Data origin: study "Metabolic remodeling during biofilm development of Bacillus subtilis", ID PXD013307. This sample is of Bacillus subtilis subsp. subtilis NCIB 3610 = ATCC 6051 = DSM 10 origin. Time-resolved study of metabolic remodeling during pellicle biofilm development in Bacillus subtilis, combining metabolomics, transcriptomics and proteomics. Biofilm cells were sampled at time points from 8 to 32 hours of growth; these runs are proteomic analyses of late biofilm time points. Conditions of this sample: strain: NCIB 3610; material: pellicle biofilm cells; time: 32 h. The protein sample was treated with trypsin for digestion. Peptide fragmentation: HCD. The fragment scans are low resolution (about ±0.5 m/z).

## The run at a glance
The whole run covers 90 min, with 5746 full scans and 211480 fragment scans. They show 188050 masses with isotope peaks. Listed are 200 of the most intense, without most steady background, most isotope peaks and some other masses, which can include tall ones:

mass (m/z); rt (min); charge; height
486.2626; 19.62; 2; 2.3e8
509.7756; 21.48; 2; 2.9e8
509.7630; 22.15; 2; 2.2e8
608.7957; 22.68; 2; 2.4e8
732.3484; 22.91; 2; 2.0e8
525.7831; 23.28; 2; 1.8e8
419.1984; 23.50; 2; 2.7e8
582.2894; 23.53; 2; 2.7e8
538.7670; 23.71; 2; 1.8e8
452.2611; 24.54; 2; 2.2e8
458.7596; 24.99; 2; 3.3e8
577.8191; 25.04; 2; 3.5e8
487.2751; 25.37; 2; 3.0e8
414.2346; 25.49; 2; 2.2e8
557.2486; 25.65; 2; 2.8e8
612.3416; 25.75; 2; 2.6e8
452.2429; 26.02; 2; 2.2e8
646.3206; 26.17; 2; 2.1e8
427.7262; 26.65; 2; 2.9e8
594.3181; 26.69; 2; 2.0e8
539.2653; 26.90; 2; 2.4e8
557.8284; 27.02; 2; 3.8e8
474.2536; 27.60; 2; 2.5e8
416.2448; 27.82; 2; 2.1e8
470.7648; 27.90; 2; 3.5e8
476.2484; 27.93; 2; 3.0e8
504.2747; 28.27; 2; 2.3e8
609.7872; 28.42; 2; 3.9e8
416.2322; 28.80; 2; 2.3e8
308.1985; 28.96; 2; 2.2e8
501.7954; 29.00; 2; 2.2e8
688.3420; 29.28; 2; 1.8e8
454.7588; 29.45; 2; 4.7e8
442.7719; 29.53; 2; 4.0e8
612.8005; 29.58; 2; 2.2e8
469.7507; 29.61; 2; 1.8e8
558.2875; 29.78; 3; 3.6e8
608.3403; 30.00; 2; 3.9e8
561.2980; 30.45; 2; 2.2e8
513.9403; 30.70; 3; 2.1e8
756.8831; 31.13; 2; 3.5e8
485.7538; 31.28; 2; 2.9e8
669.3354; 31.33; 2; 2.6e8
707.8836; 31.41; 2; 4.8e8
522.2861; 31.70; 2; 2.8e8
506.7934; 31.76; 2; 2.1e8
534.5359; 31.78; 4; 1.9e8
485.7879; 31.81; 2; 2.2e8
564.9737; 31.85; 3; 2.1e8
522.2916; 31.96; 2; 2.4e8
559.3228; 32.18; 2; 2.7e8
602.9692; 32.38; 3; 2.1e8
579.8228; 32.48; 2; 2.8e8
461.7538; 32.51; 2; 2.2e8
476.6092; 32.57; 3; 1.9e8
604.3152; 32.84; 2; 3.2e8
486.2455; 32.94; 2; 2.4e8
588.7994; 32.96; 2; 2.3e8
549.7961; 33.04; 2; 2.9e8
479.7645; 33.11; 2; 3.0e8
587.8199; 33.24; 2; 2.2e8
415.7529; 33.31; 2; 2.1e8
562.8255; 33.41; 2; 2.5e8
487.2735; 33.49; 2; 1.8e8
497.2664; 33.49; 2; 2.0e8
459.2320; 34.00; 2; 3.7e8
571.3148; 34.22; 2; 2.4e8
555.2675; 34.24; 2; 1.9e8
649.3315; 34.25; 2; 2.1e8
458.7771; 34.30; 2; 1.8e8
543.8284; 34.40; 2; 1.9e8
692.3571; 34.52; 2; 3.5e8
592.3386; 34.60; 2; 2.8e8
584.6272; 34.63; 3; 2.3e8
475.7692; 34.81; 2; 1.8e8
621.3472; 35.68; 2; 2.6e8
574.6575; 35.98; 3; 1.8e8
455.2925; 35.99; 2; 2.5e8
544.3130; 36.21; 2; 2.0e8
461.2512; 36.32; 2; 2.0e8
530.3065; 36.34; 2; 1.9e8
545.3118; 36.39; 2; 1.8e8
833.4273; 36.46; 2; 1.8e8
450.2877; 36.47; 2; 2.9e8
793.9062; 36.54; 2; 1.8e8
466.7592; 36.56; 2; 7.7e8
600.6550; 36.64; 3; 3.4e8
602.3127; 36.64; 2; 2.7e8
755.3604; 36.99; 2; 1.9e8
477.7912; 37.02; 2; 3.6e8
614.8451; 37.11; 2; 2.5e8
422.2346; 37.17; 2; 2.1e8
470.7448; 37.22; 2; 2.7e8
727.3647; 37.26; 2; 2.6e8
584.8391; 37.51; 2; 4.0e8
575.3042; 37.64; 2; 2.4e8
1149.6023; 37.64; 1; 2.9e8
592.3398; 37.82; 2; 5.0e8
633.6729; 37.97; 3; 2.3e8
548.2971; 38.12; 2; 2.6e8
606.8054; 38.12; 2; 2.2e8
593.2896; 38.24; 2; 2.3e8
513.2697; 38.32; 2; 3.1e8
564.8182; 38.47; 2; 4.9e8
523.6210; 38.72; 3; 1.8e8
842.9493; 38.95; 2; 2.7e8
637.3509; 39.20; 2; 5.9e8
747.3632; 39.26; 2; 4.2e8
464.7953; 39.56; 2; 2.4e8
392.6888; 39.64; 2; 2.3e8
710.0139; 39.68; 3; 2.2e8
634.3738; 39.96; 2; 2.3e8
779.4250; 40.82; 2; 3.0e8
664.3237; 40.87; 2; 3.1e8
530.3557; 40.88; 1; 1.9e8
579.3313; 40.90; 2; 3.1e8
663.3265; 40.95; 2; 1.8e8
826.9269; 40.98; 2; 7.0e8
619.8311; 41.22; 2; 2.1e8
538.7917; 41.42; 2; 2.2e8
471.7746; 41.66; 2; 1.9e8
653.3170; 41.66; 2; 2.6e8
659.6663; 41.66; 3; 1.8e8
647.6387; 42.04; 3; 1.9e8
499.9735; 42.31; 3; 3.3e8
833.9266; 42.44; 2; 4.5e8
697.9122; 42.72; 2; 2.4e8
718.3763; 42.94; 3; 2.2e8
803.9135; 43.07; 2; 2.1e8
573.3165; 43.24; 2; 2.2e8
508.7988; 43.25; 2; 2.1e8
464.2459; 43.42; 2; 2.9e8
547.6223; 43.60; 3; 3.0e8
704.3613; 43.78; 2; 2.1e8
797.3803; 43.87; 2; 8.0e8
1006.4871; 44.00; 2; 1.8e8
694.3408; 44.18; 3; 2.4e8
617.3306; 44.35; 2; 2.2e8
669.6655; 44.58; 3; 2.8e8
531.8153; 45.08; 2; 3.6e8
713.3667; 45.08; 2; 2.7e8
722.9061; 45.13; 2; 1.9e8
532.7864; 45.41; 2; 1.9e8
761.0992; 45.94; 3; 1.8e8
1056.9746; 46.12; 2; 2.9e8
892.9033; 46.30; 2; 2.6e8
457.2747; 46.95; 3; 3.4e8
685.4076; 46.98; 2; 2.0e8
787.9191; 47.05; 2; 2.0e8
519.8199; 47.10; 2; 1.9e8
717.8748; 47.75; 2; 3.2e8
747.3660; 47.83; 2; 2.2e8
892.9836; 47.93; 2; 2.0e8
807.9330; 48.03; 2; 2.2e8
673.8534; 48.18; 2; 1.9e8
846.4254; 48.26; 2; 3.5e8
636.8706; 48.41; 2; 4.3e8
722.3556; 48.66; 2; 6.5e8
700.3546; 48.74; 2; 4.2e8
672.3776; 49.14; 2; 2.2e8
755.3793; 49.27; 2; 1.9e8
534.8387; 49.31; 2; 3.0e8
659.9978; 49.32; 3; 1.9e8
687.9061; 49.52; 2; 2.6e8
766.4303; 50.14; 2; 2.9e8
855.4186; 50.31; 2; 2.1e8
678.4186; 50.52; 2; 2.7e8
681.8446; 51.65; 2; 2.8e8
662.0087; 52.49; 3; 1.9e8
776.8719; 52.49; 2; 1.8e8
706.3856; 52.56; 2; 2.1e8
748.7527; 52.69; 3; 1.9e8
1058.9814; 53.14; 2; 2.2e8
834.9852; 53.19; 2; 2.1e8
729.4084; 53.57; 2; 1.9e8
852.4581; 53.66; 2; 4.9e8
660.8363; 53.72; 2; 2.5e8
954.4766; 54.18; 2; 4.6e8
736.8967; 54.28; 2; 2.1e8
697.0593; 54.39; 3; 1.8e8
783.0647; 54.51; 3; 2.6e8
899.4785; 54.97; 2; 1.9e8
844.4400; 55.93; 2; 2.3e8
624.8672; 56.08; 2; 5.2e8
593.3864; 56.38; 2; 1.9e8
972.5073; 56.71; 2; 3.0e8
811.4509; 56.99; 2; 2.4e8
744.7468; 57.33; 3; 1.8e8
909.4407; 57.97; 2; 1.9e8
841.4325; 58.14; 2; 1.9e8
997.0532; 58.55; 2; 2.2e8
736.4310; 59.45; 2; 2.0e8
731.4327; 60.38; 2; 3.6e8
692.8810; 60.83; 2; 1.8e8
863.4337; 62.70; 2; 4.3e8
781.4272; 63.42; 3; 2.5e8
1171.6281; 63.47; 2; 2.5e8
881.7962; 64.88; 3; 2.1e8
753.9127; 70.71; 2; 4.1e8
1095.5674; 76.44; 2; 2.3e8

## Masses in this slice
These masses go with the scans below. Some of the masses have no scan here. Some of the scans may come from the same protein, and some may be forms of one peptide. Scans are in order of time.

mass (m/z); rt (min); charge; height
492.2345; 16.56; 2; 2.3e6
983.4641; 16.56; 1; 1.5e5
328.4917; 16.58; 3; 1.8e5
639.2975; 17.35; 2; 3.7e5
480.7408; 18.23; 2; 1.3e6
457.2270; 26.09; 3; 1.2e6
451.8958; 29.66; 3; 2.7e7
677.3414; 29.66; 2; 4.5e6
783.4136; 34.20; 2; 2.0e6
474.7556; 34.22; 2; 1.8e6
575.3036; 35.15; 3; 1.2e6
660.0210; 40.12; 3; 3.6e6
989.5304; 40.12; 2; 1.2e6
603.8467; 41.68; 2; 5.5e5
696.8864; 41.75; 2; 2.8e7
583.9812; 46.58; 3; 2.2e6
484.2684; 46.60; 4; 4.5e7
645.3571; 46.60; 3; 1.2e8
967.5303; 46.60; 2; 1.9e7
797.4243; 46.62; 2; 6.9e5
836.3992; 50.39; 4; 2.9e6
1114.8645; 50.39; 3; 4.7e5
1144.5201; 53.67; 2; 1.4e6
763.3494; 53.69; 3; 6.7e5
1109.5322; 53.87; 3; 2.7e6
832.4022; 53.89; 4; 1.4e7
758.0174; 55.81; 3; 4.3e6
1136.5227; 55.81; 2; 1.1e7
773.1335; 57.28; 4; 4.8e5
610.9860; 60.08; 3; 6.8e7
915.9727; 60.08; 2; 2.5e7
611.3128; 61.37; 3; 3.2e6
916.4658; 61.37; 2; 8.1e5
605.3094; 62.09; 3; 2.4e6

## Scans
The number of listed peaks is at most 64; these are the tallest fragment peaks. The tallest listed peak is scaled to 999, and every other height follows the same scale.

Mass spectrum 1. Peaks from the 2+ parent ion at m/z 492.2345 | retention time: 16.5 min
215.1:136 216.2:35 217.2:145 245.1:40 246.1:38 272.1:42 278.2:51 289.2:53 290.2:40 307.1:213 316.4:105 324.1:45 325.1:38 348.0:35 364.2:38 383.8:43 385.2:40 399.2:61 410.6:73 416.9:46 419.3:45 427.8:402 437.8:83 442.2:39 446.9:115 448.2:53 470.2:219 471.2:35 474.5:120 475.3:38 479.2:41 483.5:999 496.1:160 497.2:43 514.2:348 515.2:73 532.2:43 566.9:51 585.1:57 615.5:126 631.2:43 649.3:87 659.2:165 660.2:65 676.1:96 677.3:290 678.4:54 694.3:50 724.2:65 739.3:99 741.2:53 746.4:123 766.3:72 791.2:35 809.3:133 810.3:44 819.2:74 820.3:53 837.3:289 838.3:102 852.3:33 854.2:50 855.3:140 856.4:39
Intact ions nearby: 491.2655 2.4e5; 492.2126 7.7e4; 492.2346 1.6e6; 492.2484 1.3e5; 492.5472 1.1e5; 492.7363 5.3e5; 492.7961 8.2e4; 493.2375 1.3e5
Call: ELRDYC(+57.02)K
Confidence: almost certain, 99%
Protein: Glyoxal reductase (yvgN, O32210)
Fragment matches:
483.5  prec-H2O 2+
427.8  y6 2+
514.2  b4
677.3  b5
837.3  b6
470.2  y3
307.1  y2
659.2  b5-H2O
215.1  a2
838.3  b6 13C
649.3  a5
515.2  b4 13C
399.2  b3
585.1  y4
678.4  b5 13C
289.2  y2-H2O
741.2  y5
471.2  y3 13C

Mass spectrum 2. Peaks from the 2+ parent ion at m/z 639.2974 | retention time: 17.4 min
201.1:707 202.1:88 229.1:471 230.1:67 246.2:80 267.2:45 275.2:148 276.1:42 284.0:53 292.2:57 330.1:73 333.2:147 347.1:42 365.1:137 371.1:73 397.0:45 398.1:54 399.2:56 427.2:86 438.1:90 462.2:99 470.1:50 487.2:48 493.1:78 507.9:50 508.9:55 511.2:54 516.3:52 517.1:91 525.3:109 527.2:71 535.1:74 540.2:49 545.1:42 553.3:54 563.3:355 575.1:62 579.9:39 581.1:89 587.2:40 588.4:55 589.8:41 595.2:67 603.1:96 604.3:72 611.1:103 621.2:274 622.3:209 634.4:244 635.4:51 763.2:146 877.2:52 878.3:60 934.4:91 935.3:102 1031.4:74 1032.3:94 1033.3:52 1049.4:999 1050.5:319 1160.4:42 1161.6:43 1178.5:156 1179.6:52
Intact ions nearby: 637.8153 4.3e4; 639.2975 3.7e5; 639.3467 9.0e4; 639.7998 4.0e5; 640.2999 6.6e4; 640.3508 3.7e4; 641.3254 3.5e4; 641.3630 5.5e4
Call: VEN(+0.98)GNEATESVK
Confidence: highly likely, 90%
Other possibilities: VENGN(+0.98)EATESVK [less likely, 10%]
The doubt is over which residue is modified.
Protein: Glyoxal reductase (yvgN, O32210)
Fragment matches (first sequence):
1049.4  y10
201.1  a2
229.1  b2
563.3  y5
1050.5  y10 13C
634.4  y6
1178.5  y11
333.2  y3
763.2  y7
525.3  y10 2+
462.2  y4
1032.3  b10
934.4  y9
246.2  y2
1031.4  y10-H2O
1179.6  y11 13C
1033.3  b10 13C
635.4  y6 13C
487.2  a5
1160.4  y11-H2O
589.8  y11 2+

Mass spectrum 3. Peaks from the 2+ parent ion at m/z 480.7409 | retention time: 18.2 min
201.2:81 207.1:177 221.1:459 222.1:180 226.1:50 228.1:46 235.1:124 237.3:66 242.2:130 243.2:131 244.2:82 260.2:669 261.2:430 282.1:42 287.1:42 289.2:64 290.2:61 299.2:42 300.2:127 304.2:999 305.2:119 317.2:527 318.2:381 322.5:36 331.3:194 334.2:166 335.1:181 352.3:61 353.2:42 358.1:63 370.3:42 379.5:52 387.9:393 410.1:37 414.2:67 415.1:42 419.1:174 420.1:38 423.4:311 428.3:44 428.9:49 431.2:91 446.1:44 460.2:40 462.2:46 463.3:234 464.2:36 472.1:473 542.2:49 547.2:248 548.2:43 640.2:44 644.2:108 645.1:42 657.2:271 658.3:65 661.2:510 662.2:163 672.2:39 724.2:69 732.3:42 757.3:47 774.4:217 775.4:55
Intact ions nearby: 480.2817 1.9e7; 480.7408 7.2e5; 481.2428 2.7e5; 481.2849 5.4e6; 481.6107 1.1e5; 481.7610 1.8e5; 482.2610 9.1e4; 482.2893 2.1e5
Call: DALNKDER
Confidence: almost certain, 99%
Protein: Glyoxal reductase (yvgN, O32210)
Fragment matches:
304.2  y2
661.2  y5
472.1  prec-H2O 2+
387.9  y6 2+
423.4  y7 2+
657.2  b6
547.2  y4
774.4  y6
331.3  y5 2+
419.1  y3
662.2  y5 13C
300.2  b3
644.2  y5-NH3
658.3  b6 13C
775.4  y6 13C
542.2  b5
757.3  y6-NH3
640.2  b6-NH3
548.2  y4 13C
282.1  b3-H2O
287.1  y2-NH3
645.1  y5-NH3 13C
420.1  y3 13C

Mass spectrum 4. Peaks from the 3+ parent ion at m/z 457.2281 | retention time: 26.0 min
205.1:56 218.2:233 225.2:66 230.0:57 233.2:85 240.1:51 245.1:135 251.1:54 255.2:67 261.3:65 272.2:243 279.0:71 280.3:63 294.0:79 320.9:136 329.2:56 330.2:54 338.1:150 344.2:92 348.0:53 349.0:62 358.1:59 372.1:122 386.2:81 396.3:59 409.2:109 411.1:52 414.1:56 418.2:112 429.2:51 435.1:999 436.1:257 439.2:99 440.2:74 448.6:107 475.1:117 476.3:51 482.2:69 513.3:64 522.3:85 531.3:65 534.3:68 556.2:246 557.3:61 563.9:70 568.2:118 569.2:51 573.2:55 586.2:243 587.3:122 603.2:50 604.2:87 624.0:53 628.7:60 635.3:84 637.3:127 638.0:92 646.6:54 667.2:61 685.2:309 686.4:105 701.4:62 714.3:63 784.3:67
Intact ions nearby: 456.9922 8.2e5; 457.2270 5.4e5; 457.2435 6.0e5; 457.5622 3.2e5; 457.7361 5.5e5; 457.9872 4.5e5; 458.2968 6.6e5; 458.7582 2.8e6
Call: PM(+15.99)VNQVEFHPR
Confidence: almost certain, 99%
Protein: Glyoxal reductase (yvgN, O32210)
Fragment matches:
685.2  y5 or b6
556.2  y4
586.2  b5
272.2  y2
245.1  b2
637.3  y10 2+
587.3  b5 13C
568.2  b5-H2O
409.2  y3
344.2  b3
784.3  y6
557.3  y4 13C
569.2  b5-H2O 13C

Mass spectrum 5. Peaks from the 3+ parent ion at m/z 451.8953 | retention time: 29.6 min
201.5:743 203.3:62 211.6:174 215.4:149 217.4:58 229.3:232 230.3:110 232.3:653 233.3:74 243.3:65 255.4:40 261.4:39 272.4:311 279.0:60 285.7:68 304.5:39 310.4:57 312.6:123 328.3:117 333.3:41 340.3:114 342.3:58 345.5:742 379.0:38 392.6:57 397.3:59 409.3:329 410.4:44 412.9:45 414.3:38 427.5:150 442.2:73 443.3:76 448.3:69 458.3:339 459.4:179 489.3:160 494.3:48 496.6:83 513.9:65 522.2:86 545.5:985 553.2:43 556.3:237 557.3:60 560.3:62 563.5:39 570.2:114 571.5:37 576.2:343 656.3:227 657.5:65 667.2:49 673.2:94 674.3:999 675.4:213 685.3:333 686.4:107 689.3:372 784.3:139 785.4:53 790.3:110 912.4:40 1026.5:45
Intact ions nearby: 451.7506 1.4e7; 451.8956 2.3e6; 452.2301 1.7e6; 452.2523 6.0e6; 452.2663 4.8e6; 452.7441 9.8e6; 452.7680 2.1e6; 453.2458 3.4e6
Against scan 4, the neutral mass is about 16.00 Da lighter. Shared peaks include that scan's y2, y3, y4 and y6. Shifted by that mass: that scan's b3 to 328.3, b5 to 570.2.
Call: PMVNQVEFHPR
Confidence: almost certain, 99%
Protein: Glyoxal reductase (yvgN, O32210)
Fragment matches:
685.3  y5
409.3  y3
272.4  y2
556.3  y4
229.3  y5 3+ or b2
784.3  y6
328.3  b3
570.2  b5
686.4  y5 13C
442.2  b4
285.7  b5 2+
513.9  y8 2+
557.3  y4 13C
785.4  y6 13C
1026.5  y8
410.4  y3 13C
912.4  y7
563.5  y9 2+

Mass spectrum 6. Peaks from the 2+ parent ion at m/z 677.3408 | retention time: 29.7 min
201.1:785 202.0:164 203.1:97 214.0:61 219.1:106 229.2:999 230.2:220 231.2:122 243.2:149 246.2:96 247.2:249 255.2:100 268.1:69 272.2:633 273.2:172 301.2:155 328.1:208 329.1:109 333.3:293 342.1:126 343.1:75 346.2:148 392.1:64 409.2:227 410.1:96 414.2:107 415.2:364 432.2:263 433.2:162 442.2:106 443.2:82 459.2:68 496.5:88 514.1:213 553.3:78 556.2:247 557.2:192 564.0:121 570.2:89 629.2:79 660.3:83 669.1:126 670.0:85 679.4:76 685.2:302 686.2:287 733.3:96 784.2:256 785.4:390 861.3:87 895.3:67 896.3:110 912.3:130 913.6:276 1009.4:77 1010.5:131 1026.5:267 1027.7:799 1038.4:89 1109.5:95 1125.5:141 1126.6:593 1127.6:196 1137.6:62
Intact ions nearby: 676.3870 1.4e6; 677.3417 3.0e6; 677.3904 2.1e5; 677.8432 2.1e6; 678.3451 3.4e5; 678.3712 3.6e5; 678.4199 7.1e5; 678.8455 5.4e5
Same neutral mass as scan 5, at another charge and at about the same time. Shared peaks include that scan's b5, y2, y3, y4, y5, y6, y7 and y8.
Call: PMVNQVEFHPR
Confidence: almost certain, 99%
Protein: Glyoxal reductase (yvgN, O32210)
Fragment matches:
229.2  b2
201.1  a2
272.2  y2
685.2  y5
1026.5  y8
784.2  y6
556.2  y4
409.2  y3
328.1  b3
1125.5  y9
912.3  y7
414.2  a4
442.2  b4
255.2  y2-NH3
570.2  b5
629.2  y10 2+
553.3  b5-NH3
1009.4  y8-NH3
895.3  y7-NH3
392.1  y3-NH3

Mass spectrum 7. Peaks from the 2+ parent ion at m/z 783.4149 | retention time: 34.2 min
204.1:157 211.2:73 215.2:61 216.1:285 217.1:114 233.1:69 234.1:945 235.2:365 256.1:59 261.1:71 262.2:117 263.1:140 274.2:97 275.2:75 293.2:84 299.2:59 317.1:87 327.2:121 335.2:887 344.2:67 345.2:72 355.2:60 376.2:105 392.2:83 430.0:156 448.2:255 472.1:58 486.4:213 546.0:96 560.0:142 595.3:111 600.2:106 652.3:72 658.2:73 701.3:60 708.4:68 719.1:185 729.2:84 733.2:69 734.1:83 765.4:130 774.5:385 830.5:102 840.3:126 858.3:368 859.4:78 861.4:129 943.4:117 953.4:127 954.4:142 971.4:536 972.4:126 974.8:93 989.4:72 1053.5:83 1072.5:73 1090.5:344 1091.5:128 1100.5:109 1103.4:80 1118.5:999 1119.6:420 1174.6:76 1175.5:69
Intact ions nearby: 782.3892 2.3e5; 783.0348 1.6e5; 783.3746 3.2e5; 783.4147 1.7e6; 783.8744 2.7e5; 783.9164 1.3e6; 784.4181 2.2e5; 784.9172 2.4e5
Call: ESGVAREELFITSK
Confidence: almost certain, 99%
Protein: Glyoxal reductase (yvgN, O32210)
Fragment matches:
1118.5  b10
234.1  y2
335.2  y3
971.4  b9
1119.6  b10 13C
774.5  prec-H2O 2+
858.3  b8
1090.5  a10
216.1  y2-H2O
448.2  y4
486.4  b9 2+
719.1  y13 2+
560.0  b10 2+
954.4  b9-NH3
953.4  b9-H2O
972.4  b9 13C
840.3  b8-H2O
595.3  y5
1100.5  b10-H2O
600.2  b6
274.2  b3
317.1  y3-H2O
729.2  b7
859.4  b8 13C
345.2  a4
708.4  y6
355.2  b4-H2O
256.1  b3-H2O

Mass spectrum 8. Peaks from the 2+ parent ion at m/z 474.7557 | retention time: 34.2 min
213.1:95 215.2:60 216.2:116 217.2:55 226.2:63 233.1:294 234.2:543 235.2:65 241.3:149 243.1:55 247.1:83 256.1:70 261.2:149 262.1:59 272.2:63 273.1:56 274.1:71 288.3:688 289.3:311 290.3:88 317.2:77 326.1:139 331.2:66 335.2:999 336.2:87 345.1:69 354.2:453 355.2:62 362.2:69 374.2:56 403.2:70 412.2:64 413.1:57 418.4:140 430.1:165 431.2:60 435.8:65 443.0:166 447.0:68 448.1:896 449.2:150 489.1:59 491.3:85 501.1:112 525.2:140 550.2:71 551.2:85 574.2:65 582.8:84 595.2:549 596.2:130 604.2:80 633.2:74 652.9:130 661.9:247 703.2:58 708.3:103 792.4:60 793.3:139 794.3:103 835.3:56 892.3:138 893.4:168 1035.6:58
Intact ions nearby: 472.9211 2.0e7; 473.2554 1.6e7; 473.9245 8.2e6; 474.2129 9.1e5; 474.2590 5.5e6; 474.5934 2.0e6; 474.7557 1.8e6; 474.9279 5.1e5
Call: EE(-18.01)LFITSK
Confidence: about even, 45%
Other possibilities: E(-18.01)ELFITSK [about even, 45%]
The doubt is over which residue is modified.
Protein: Glyoxal reductase (yvgN, O32210)
Fragment matches (first sequence):
335.2  y3
448.1  y4
595.2  y5
234.2  y2
354.2  b3
449.2  y4 13C
241.3  b2
326.1  a3
501.1  b4
708.3  y6
213.1  a2
317.2  y3-H2O
355.2  b3 13C

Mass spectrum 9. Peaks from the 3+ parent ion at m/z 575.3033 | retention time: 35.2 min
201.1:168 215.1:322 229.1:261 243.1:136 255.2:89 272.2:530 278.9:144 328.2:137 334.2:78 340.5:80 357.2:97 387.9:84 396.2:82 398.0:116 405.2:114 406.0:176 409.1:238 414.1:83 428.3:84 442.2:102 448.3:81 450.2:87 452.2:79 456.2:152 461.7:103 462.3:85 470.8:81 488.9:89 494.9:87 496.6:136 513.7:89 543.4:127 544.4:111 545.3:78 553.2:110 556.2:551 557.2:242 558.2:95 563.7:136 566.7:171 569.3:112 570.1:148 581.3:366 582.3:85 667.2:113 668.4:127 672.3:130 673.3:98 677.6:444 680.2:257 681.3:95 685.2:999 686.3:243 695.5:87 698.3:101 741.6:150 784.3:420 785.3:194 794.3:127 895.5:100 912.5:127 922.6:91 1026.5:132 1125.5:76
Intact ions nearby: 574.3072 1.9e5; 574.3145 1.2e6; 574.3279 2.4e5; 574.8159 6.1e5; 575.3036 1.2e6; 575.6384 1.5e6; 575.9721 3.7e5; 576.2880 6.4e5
Relative to scan 6, this peptide measures about 370.22 Da heavier. Recurring here: scan 6's y2, y3, y4, y5, y6, y7, y8 and y9. Moved by the same mass: scan 6's b3 to 698.3 (b6 here).
Call: EIKPMVNQVEFHPR
Confidence: almost certain, 99%
Protein: Glyoxal reductase (yvgN, O32210)
Fragment matches:
685.2  y5
556.2  y4
272.2  y2
677.6  y11 2+
784.3  y6
581.3  b5-H2O
215.1  a2
686.3  y5 13C
557.2  y4 13C
409.1  y3
785.3  y6 13C
741.6  y12 2+
243.1  b2
1026.5  y8
794.3  b7-H2O
912.5  y7
667.2  y5-H2O
569.3  prec-H2O 3+
461.7  b8-H2O 2+
698.3  b6
513.7  y8 2+
450.2  b4-H2O
470.8  b8 2+
452.2  y11 3+
334.2  y5-H2O 2+
1125.5  y9

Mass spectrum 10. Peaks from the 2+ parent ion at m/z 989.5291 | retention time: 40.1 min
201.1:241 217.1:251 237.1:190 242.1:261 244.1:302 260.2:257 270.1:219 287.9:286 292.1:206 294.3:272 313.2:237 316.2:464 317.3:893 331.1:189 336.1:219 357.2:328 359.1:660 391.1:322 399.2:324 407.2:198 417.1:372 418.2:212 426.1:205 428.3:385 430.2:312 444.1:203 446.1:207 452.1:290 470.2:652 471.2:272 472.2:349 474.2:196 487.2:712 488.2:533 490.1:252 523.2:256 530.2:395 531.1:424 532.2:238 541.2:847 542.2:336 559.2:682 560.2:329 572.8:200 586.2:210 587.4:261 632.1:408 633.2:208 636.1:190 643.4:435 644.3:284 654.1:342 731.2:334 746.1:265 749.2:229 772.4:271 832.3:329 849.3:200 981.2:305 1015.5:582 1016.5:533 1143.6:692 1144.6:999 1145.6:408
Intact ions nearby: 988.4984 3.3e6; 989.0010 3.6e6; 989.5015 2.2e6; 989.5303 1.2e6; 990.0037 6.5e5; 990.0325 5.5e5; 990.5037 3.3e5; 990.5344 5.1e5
Call: SIDTAAIYKNEEGVGIGIK
Confidence: almost certain, 99%
Protein: Glyoxal reductase (yvgN, O32210)
Fragment matches:
317.3  y3
541.2  b6-H2O
487.2  y5
1143.6  y11
559.2  b6
470.2  b5-H2O
1015.5  y10
316.2  b3
643.4  y7
417.1  b4
654.1  y12 2+
542.2  b6-H2O 13C
560.2  b6 13C
399.2  b4-H2O
430.2  y4
471.2  b5-H2O 13C
772.4  y8
746.1  y14 2+
242.1  y2-H2O
260.2  y2
201.1  b2
586.2  y6
572.8  y11 2+

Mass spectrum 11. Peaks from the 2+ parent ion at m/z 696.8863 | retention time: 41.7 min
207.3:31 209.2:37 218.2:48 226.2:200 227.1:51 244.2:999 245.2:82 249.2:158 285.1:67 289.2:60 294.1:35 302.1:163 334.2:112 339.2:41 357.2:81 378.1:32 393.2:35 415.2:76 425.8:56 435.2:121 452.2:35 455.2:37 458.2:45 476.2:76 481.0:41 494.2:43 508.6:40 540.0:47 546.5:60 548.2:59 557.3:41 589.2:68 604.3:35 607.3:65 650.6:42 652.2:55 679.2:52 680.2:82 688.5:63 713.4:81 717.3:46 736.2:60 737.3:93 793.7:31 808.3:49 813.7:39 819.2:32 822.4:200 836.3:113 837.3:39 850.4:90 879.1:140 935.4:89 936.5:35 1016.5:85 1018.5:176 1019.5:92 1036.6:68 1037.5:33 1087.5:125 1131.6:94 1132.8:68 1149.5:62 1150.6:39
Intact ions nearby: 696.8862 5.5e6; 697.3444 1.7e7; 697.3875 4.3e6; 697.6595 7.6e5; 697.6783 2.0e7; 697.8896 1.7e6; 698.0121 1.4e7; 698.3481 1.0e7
Call: WDLQHGVVTIPK
Confidence: almost certain, 99%
Protein: Glyoxal reductase (yvgN, O32210)
Fragment matches:
244.2  y2
226.2  y2-H2O
1018.5  b9-H2O
302.1  b2
836.3  b7
1131.6  b10-H2O
737.3  b6
850.4  y8
935.4  b8
680.2  b5
713.4  y7
357.2  y3
415.2  b3
1036.6  b9
1149.5  b10
546.5  y10 2+
425.8  y8 2+
652.2  a5
458.2  y4
339.2  y3-H2O
557.3  y5
1150.6  b10 13C
837.3  b7 13C
936.5  b8 13C
1037.5  b9 13C

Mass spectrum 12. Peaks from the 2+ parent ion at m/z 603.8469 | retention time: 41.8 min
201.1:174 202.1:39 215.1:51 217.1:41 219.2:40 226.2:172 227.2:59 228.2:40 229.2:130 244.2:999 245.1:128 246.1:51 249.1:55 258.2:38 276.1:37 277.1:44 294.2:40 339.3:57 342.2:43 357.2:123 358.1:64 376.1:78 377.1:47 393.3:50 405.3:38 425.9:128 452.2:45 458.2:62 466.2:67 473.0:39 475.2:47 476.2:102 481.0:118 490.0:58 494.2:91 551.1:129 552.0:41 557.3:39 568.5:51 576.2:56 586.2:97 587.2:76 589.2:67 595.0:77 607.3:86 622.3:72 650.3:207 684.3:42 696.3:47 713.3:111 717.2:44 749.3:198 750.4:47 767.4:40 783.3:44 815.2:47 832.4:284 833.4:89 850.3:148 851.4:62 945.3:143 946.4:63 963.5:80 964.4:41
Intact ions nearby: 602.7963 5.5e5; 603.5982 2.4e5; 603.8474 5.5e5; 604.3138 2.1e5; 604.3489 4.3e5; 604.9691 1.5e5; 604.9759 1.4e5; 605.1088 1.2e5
Relative to scan 11, the neutral mass is about 186.08 Da lighter. Recurring here: that scan's y2, y4, y5 and y7. Shifted by that mass: scan 11's b3 to 229.2 (b2 here), b5 to 494.2 (b4 here), b6 to 551.1 (b5 here), b7 to 650.3 (b6 here), b8 to 749.3 (b7 here).
Call: DLQHGVVTIPK
Confidence: almost certain, 99%
Protein: Glyoxal reductase (yvgN, O32210)
Fragment matches:
244.2  y2
832.4  b8-H2O or y8-H2O
650.3  b6
749.3  b7
201.1  a2
226.2  y2-H2O
850.3  b8 or y8
945.3  b9-H2O
229.2  b2
551.1  b5
425.9  y8 2+ or b8 2+
357.2  y3 or b3
713.3  y7
476.2  b4-H2O
494.2  b4
963.5  b9
466.2  a4
458.2  y4
750.4  b7 13C
696.3  y7-NH3
964.4  b9 13C
552.0  b5 13C
557.3  y5

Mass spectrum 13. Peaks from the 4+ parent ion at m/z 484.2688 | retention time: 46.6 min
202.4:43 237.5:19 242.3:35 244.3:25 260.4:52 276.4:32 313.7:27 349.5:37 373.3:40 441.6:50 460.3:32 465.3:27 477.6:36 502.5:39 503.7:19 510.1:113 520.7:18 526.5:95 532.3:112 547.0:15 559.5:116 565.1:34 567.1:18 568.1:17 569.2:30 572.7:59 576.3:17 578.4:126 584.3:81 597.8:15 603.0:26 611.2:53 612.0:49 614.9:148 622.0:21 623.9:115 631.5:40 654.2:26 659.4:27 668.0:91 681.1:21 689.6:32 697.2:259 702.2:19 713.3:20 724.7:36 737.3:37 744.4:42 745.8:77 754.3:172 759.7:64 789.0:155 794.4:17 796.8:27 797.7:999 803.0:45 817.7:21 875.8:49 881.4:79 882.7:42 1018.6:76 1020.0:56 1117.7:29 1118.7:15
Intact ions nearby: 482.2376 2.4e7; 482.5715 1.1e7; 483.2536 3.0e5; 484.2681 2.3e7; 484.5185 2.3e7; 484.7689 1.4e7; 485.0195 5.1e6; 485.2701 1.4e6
Call: AIGVSNFQVHHLEELLK
Confidence: almost certain, 99%
Protein: Glyoxal reductase (yvgN, O32210)
Fragment matches:
797.7  y13 2+
697.2  y11 2+
754.3  y12 2+
578.4  y15-H2O 3+ or y15-NH3 3+
559.5  y9 2+
510.1  y8 2+
532.3  y13 3+
584.3  y15 3+
881.4  y7
1018.6  y8
260.4  y2
744.4  y6
373.3  y3
631.5  y5
502.5  y4
1117.7  y9
1118.7  y9 13C

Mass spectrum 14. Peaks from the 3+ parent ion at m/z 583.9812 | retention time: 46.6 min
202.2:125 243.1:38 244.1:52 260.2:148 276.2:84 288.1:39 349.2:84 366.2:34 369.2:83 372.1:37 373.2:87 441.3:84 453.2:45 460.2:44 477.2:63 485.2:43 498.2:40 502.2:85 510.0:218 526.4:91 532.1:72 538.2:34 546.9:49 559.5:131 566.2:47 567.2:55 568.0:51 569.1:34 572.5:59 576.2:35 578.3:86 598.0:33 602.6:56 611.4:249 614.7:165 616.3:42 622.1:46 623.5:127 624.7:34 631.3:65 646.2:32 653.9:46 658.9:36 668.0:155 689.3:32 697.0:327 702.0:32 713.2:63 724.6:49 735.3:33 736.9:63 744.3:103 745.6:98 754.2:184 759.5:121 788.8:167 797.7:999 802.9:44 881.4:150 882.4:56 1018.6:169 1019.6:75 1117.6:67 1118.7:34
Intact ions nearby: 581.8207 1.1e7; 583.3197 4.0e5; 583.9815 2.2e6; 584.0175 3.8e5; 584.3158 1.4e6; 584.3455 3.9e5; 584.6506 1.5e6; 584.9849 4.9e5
Against scan 13, the neutral mass is about 184.12 Da lighter. Recurring here: scan 13's y7, y8, y8 2+, y9, y9 2+, y11 2+, y12 2+ and y13 2+.
Call: GVSNFQVHHLEELLK
Confidence: almost certain, 99%
Protein: Glyoxal reductase (yvgN, O32210)
Fragment matches:
797.7  y13 2+
697.0  y11 2+
510.0  y8 2+
754.2  y12 2+
1018.6  y8
788.8  y13-NH3 2+ or y13-H2O 2+
881.4  y7
260.2  y2
559.5  y9 2+
623.5  y10 2+
744.3  y6
373.2  y3
578.3  prec-H2O 3+
502.2  y4
441.3  y7 2+
1019.6  y8 13C
1117.6  y9
631.3  y5
477.2  a5
882.4  y7 13C
244.1  b3
243.1  y2-NH3
624.7  b11 2+
1118.7  y9 13C
689.3  b12 2+

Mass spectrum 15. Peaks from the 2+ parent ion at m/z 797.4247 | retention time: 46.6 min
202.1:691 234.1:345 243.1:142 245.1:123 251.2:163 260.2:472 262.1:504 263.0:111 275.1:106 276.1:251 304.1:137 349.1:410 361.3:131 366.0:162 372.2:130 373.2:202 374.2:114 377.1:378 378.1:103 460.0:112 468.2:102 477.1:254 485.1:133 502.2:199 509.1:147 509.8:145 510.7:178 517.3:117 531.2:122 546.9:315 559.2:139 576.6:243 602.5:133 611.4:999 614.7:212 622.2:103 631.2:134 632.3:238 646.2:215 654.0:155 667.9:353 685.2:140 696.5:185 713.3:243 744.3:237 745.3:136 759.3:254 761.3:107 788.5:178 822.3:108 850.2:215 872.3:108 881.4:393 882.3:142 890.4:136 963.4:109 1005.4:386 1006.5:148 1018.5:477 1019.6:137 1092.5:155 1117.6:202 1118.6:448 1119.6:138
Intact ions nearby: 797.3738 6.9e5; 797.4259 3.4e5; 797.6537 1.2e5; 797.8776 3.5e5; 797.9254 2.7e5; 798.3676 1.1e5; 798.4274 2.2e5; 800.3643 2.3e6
Against scan 14, this peptide measures about 156.09 Da lighter. The peaks in common include scan 14's y3, y4, y5, y6, y7, y8, y8 2+ and y9. Shifted by that mass, divided by the ion's charge: scan 14's b11 2+ to 546.9 (b9 2+ here), b12 2+ to 611.4 (b10 2+ here).
Call: SNFQVHHLEELLK
Confidence: almost certain, 99%
Protein: Glyoxal reductase (yvgN, O32210)
Fragment matches:
611.4  b10 2+
202.1  b2
1018.5  y8
260.2  y2
349.1  b3
881.4  y7
667.9  b11 2+
546.9  b9 2+
477.1  b4
713.3  b6
744.3  y6
850.2  b7
1117.6  y9
373.2  y3
502.2  y4
788.5  prec-H2O 2+
1092.5  b9
509.8  y8 2+
243.1  y2-NH3
882.3  y7 13C
559.2  b5-NH3
1019.6  y8 13C
745.3  y6 13C
631.2  y5
460.0  b4-NH3
963.4  b8

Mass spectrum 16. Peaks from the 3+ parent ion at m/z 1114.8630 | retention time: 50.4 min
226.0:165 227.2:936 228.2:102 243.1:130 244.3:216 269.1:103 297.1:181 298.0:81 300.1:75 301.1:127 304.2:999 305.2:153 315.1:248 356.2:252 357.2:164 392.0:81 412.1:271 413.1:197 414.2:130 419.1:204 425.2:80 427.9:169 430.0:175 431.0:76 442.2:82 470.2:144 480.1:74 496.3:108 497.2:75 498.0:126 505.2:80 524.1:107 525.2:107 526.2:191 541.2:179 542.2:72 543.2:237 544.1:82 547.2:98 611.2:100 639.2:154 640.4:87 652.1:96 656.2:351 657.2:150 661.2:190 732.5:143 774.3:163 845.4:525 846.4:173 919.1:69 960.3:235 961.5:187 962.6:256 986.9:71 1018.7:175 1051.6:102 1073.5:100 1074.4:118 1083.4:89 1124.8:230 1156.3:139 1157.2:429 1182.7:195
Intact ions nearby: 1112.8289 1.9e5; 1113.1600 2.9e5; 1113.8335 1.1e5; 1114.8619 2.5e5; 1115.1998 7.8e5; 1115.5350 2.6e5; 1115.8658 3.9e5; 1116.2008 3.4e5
Against scan 3, the neutral mass is about 2382.10 Da heavier. The peaks in common include that scan's y2, y3, y4, y5 and y6.
Call: IIENADIFDFELSQEDM(+15.99)DKIDALNKDER
Confidence: almost certain, 99%
Protein: Glyoxal reductase (yvgN, O32210)
Fragment matches:
304.2  y2
227.2  b2
845.4  y7
656.2  b6
356.2  b3
960.3  y8
419.1  y3
661.2  y5
541.2  b5
1018.7  y17 2+
846.4  y7 13C
774.3  y6
639.2  b6-NH3
657.2  b6 13C
470.2  b4
732.5  y12 2+
1073.5  y9
547.2  y4
1083.4  y18 2+
542.2  b5 13C

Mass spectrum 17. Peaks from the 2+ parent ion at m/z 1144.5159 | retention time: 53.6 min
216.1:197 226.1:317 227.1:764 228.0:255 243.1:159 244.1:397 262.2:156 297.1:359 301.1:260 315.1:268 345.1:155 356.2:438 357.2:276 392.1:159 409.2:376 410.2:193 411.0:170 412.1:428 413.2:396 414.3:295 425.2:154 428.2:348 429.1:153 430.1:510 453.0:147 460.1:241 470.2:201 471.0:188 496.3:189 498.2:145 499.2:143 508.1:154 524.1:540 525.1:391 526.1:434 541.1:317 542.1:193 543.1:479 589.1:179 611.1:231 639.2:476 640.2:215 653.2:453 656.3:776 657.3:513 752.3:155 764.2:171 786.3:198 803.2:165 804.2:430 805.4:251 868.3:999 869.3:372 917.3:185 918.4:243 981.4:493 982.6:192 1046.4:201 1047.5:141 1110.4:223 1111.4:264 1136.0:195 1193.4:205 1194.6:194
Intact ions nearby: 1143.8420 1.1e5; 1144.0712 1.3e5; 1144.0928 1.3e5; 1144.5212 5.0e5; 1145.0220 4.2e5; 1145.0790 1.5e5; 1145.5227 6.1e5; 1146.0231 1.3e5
Relative to scan 16, the neutral mass is about 1054.55 Da lighter. The peaks in common include scan 16's b2, b3, b4 and b6.
Call: IIENADIFDFELSQEDM(+15.99)DK
Confidence: almost certain, 99%
Protein: Glyoxal reductase (yvgN, O32210)
Fragment matches:
868.3  y7
656.3  b6
227.1  b2
524.1  y4
981.4  y8
639.2  b6-NH3
653.2  y5
356.2  b3
409.2  y3
869.3  y7 13C
1110.4  y9
640.2  b6-NH3 13C
470.2  b4
764.2  y6-NH3
392.1  y3-NH3
262.2  y2
752.3  b7-NH3

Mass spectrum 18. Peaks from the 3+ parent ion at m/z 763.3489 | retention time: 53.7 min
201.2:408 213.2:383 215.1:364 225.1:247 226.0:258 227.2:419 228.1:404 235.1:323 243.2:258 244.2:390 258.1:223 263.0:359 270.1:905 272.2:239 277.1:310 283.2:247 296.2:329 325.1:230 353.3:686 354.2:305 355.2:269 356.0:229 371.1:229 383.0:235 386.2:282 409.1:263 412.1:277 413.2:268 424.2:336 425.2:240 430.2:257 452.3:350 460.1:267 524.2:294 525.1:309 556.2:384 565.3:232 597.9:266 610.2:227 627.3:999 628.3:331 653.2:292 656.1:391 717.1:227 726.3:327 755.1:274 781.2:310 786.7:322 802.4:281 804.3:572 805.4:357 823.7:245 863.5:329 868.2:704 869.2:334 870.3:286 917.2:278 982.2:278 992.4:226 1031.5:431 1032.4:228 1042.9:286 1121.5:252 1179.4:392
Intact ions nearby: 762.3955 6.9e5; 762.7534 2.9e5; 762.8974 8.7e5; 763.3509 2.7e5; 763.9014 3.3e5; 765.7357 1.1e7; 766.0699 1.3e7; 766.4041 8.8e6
Same neutral mass as scan 17, at another charge and at about the same time. The peaks in common include scan 17's b2, b6, y3, y4, y5 and y7.
Call: IIENADIFDFELSQEDM(+15.99)DK
Confidence: almost certain, 99%
Protein: Glyoxal reductase (yvgN, O32210)
Fragment matches:
868.2  y7
1031.5  b9 or y17 2+
227.2  b2
656.1  b6
556.2  y9 2+
869.2  y7 13C
781.2  y6
524.2  y4
653.2  y5
409.1  y3

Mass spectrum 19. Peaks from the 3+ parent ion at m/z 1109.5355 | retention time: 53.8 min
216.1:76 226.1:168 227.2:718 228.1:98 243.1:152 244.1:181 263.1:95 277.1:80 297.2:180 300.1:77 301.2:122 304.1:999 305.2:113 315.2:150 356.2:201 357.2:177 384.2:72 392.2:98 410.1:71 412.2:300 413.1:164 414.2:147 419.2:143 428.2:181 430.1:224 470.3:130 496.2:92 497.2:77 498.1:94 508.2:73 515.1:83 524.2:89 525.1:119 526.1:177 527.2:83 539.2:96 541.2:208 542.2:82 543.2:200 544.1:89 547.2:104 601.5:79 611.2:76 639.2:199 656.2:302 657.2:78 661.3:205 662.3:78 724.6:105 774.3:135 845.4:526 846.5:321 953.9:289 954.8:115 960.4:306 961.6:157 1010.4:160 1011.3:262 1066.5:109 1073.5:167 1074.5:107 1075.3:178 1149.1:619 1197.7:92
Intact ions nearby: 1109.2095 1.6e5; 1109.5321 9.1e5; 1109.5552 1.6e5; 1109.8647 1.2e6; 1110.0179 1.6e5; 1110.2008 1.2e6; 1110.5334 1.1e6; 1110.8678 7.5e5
Compared with scan 16, this peptide measures about 15.98 Da lighter. Shared peaks include scan 16's y2, y3, y4, y5, y6, y7, y8 and y9. Moved by the same mass, divided by the ion's charge: scan 16's y17 2+ to 1010.4, y18 2+ to 1075.3.
Call: IIENADIFDFELSQEDMDKIDALNKDER
Confidence: almost certain, 99%
Protein: Glyoxal reductase (yvgN, O32210)
Fragment matches:
304.1  y2
227.2  b2
845.4  y7
960.4  y8
656.2  b6
953.9  y16 2+
541.2  b5
661.3  y5
356.2  b3
639.2  b6-NH3
1075.3  y18 2+
1073.5  y9
1010.4  y17 2+
419.2  y3
774.3  y6
470.3  b4
1074.5  y9 13C
547.2  y4
524.2  b5-NH3
542.2  b5 13C
662.3  y5 13C
657.2  b6 13C

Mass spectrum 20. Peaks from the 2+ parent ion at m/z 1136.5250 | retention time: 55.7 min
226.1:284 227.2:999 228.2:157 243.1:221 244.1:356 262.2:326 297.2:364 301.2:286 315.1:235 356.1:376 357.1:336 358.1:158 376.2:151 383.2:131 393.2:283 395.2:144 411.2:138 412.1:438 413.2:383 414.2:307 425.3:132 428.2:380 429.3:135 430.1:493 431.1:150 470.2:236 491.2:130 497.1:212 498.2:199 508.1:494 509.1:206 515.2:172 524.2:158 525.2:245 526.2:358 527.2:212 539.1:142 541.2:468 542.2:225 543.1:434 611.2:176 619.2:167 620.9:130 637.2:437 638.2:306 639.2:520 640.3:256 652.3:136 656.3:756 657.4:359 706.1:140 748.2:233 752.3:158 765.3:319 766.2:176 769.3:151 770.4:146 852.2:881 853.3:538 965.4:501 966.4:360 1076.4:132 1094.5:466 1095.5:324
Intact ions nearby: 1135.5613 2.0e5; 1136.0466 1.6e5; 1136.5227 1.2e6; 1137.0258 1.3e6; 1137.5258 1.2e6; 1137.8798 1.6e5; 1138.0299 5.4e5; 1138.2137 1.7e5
Relative to scan 17, the neutral mass is about 15.98 Da lighter. Recurring here: that scan's b2, b3, b4, b6 and y2. Shifted by that mass: scan 17's y3 to 393.2, y4 to 508.1, y5 to 637.2, y7 to 852.2, y8 to 965.4.
Call: IIENADIFDFELSQEDMDK
Confidence: almost certain, 99%
Protein: Glyoxal reductase (yvgN, O32210)
Fragment matches:
227.2  b2
852.2  y7
656.3  b6
853.3  y7 13C
639.2  b6-NH3
965.4  y8
508.1  y4
541.2  b5
1094.5  y9
637.2  y5
356.1  b3
966.4  y8 13C
657.4  b6 13C
262.2  y2
1095.5  y9 13C
765.3  y6
393.2  y3
640.3  b6-NH3 13C
470.2  b4
748.2  y6-NH3
542.2  b5 13C
509.1  y4 13C
766.2  y6 13C
619.2  y5-H2O
524.2  b5-NH3
752.3  b7-NH3 or y12 2+
376.2  y3-NH3
769.3  b7
1076.4  y9-H2O
491.2  y4-NH3

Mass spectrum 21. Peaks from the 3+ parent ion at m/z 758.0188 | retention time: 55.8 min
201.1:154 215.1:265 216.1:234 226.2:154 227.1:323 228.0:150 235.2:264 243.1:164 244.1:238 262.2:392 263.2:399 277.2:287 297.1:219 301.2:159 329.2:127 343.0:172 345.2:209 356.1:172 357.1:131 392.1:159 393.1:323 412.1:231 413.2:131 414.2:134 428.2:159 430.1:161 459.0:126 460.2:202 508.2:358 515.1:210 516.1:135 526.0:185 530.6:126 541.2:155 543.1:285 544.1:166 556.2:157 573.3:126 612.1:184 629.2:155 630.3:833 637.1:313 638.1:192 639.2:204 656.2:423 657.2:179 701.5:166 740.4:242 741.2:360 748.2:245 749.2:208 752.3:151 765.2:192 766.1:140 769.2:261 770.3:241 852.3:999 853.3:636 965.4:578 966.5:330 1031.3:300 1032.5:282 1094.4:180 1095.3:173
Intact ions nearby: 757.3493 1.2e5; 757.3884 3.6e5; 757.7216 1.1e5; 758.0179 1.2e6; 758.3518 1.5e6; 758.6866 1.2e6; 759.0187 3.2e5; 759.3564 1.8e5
The same neutral mass as scan 20, in a different charge state and at about the same time. Shared peaks include scan 20's y2, y3, y4, y5, y6, y7, y8 and y9.
Call: IIENADIFDFELSQEDMDK
Confidence: almost certain, 99%
Protein: Glyoxal reductase (yvgN, O32210)
Fragment matches:
852.3  y7
853.3  y7 13C
965.4  y8
656.2  b6
262.2  y2
508.2  y4
966.5  y8 13C
227.1  b2
393.1  y3
637.1  y5
769.2  b7
748.2  y6-NH3
244.1  y2-H2O
639.2  b6-NH3
765.2  y6
1094.4  y9
657.2  b6 13C
356.1  b3
541.2  b5

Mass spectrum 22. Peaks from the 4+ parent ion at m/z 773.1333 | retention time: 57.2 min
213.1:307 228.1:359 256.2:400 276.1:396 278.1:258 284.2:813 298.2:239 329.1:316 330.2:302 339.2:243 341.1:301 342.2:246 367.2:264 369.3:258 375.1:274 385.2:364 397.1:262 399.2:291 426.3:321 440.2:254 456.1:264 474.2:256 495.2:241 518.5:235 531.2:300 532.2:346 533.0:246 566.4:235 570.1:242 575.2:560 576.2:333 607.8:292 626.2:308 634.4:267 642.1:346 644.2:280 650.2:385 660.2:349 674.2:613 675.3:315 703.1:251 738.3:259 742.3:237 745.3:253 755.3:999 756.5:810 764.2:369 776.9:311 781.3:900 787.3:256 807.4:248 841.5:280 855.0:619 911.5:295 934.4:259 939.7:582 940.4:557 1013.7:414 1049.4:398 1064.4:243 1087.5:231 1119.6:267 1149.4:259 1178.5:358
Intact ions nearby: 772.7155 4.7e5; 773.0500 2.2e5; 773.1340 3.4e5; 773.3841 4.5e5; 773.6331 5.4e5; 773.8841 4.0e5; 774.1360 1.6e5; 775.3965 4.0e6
Compared with scan 2, this peptide measures about 1811.92 Da heavier. Recurring here: scan 2's y6, y9, y10 and y11.
Call: LHNGVEMPWFGLGVFKVEN(+0.98)GNEATESVK
Confidence: highly likely, 95%
Protein: Glyoxal reductase (yvgN, O32210)
Fragment matches:
781.3  b7
855.0  y16 2+
939.7  y18 2+
1013.7  y19 2+
1049.4  y10
650.2  b6
228.1  y2-H2O
1178.5  y11
776.9  y14 2+
911.5  y17 2+
634.4  y6
738.3  y20 3+ or b20 3+
934.4  y9
745.3  y7-H2O
1064.4  b9
518.5  y14 3+

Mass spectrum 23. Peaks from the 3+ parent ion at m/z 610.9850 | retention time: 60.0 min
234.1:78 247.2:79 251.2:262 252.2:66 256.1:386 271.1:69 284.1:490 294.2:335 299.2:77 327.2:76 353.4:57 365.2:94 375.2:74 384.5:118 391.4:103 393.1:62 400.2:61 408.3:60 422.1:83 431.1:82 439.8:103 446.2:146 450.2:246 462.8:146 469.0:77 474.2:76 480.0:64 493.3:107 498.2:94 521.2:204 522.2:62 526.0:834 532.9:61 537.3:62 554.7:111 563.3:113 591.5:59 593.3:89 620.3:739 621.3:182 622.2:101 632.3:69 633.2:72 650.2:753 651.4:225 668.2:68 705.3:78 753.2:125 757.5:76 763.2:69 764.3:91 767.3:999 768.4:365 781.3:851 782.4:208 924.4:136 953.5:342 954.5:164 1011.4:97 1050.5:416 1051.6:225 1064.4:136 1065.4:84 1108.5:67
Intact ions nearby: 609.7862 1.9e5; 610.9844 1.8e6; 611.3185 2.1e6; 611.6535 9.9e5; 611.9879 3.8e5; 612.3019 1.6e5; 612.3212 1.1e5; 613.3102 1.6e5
Against scan 22, the neutral mass is about 1258.57 Da lighter. Recurring here: scan 22's b6, b7 and b9. Shifted by that mass, divided by the ion's charge: scan 22's y19 2+ to 384.5 (y7 2+ here).
Call: LHNGVEMPWFGLGVFK
Confidence: almost certain, 99%
Protein: Glyoxal reductase (yvgN, O32210)
Fragment matches:
767.3  y7
781.3  b7
526.0  y9 2+
650.2  b6
620.3  y6
1050.5  y9
768.4  y7 13C
953.5  y8
294.2  y2
251.2  b2
450.2  y4
651.4  b6 13C
1051.6  y9 13C
782.4  b7 13C
521.2  b5
621.3  y6 13C
954.5  y8 13C
1064.4  b9
384.5  y7 2+
563.3  y5
493.3  a5
439.8  b8 2+
391.4  b7 2+
365.2  b3
764.3  b7-NH3
1065.4  b9 13C
422.1  b4
431.1  b8-NH3 2+ or b8-H2O 2+
705.3  y12 2+
633.2  b6-NH3
632.3  b6-H2O
763.2  b7-H2O
393.1  y3
522.2  b5 13C
532.9  b9 2+
591.5  y10 2+

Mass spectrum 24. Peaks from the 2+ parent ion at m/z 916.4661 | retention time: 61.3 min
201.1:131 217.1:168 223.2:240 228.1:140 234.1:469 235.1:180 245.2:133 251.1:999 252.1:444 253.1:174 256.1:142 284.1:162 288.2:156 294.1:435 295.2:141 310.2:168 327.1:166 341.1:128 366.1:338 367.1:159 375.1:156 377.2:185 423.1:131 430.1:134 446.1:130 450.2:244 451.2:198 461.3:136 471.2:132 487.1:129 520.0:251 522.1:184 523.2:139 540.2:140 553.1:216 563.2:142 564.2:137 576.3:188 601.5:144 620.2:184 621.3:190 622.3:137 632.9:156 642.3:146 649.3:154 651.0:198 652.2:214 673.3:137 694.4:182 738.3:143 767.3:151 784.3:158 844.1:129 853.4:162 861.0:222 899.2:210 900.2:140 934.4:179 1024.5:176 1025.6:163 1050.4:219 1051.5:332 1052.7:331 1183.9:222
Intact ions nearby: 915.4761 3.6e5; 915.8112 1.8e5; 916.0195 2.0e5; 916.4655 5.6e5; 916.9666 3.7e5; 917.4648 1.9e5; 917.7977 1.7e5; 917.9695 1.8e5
Compared with scan 23, this peptide measures about 0.98 Da heavier. Recurring here: that scan's b2, y2, y4, y5, y6, y7 and y9.
Call: LHN(+0.98)GVEMPWFGLGVFK
Confidence: highly likely, 95%
Protein: Glyoxal reductase (yvgN, O32210)
Fragment matches:
251.1  b2
294.1  y2
366.1  b3
450.2  y4
1050.4  y9
522.1  b5
620.2  y6
375.1  y3-H2O
767.3  y7
563.2  y5
423.1  b4

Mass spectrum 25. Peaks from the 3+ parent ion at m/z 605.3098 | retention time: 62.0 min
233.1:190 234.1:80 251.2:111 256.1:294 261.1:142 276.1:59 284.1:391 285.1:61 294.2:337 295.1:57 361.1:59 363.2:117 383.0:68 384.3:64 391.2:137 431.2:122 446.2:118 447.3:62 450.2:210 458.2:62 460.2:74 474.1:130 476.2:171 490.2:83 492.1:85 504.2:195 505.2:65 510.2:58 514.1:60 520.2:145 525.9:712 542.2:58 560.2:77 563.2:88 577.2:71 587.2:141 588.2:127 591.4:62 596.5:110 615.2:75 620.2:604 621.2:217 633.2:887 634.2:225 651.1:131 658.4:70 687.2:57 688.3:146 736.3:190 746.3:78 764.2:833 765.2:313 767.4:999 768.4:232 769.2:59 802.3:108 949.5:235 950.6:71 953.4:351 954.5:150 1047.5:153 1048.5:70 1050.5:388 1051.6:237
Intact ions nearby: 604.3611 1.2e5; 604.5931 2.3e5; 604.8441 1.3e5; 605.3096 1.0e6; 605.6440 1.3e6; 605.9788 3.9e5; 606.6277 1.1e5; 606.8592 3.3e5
Against scan 23, this peptide measures about 17.03 Da lighter. Recurring here: scan 23's y4, y5, y6, y7, y8, y9, y9 2+ and y10 2+. Moved by the same mass, divided by the ion's charge: scan 23's b5 to 504.2, b6 to 633.2, b7 to 764.2, b8 2+ to 431.2, b9 to 1047.5.
Call: LHN(-17.03)GVEMPWFGLGVFK
Confidence: more likely than not, 70%
Other possibilities: another sequence or form [less likely, 30%]
Protein: Glyoxal reductase (yvgN, O32210), if the peptide is right
Fragment matches:
767.4  y7
633.2  b6
764.2  b7
525.9  y9 2+
620.2  y6
1050.5  y9
953.4  y8
294.2  y2
765.2  b7 13C
1051.6  y9 13C
768.4  y7 13C
634.2  b6 13C
621.2  y6 13C
450.2  y4
504.2  b5
233.1  b2-H2O
736.3  a7
476.2  a5
1047.5  b9
954.5  y8 13C
431.2  b8 2+
251.2  b2
563.2  y5
746.3  b7-H2O
615.2  b6-H2O
1048.5  b9 13C
505.2  b5 13C
591.4  y10 2+
276.1  y2-H2O

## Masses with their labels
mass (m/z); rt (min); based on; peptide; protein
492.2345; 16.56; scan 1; ELRDYC(+57.02)K; yvgN
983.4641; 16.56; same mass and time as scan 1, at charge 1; ELRDYC(+57.02)K; yvgN
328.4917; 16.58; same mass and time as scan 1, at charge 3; ELRDYC(+57.02)K; yvgN
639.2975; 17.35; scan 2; VEN(+0.98)GNEATESVK (site uncertain); yvgN
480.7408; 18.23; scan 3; DALNKDER; yvgN
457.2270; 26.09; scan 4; PM(+15.99)VNQVEFHPR; yvgN
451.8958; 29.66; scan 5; PMVNQVEFHPR; yvgN
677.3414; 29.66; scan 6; PMVNQVEFHPR; yvgN
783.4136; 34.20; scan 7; ESGVAREELFITSK; yvgN
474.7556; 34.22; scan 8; EE(-18.01)LFITSK (site uncertain); yvgN
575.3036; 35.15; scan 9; EIKPMVNQVEFHPR; yvgN
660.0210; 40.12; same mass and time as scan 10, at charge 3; SIDTAAIYKNEEGVGIGIK; yvgN
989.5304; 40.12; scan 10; SIDTAAIYKNEEGVGIGIK; yvgN
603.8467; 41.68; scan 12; DLQHGVVTIPK; yvgN
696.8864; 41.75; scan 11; WDLQHGVVTIPK; yvgN
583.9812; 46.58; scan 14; GVSNFQVHHLEELLK; yvgN
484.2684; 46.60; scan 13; AIGVSNFQVHHLEELLK; yvgN
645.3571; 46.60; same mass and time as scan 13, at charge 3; AIGVSNFQVHHLEELLK; yvgN
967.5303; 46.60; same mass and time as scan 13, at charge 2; AIGVSNFQVHHLEELLK; yvgN
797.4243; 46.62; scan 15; SNFQVHHLEELLK; yvgN
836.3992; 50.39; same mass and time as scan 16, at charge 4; IIENADIFDFELSQEDM(+15.99)DKIDALNKDER; yvgN
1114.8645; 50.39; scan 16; IIENADIFDFELSQEDM(+15.99)DKIDALNKDER; yvgN
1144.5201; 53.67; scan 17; IIENADIFDFELSQEDM(+15.99)DK; yvgN
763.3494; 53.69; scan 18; IIENADIFDFELSQEDM(+15.99)DK; yvgN
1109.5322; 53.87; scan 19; IIENADIFDFELSQEDMDKIDALNKDER; yvgN
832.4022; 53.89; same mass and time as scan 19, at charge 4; IIENADIFDFELSQEDMDKIDALNKDER; yvgN
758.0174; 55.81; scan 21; IIENADIFDFELSQEDMDK; yvgN
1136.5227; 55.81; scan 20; IIENADIFDFELSQEDMDK; yvgN
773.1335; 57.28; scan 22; LHNGVEMPWFGLGVFKVEN(+0.98)GNEATESVK; yvgN
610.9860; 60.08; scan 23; LHNGVEMPWFGLGVFK; yvgN
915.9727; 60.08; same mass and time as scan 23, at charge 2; LHNGVEMPWFGLGVFK; yvgN
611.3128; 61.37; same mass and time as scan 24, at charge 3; LHN(+0.98)GVEMPWFGLGVFK; yvgN
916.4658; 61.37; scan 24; LHN(+0.98)GVEMPWFGLGVFK; yvgN
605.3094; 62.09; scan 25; LHN(-17.03)GVEMPWFGLGVFK (uncertain); yvgN, if the peptide is right

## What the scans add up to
- Scans 1, 2, 3, 4, 5, 6, 7, 8, 9, 10, 11, 12, 13, 14, 15, 16, 17, 18, 19, 20, 21, 22, 23 and 24: 17 peptides of Glyoxal reductase (yvgN, O32210). These scans cover residues 11-38, 47-79, 137-153, 156-169, 174-180, 221-232 and 239-266 of its 276 residues. Scan 25 may belong here too.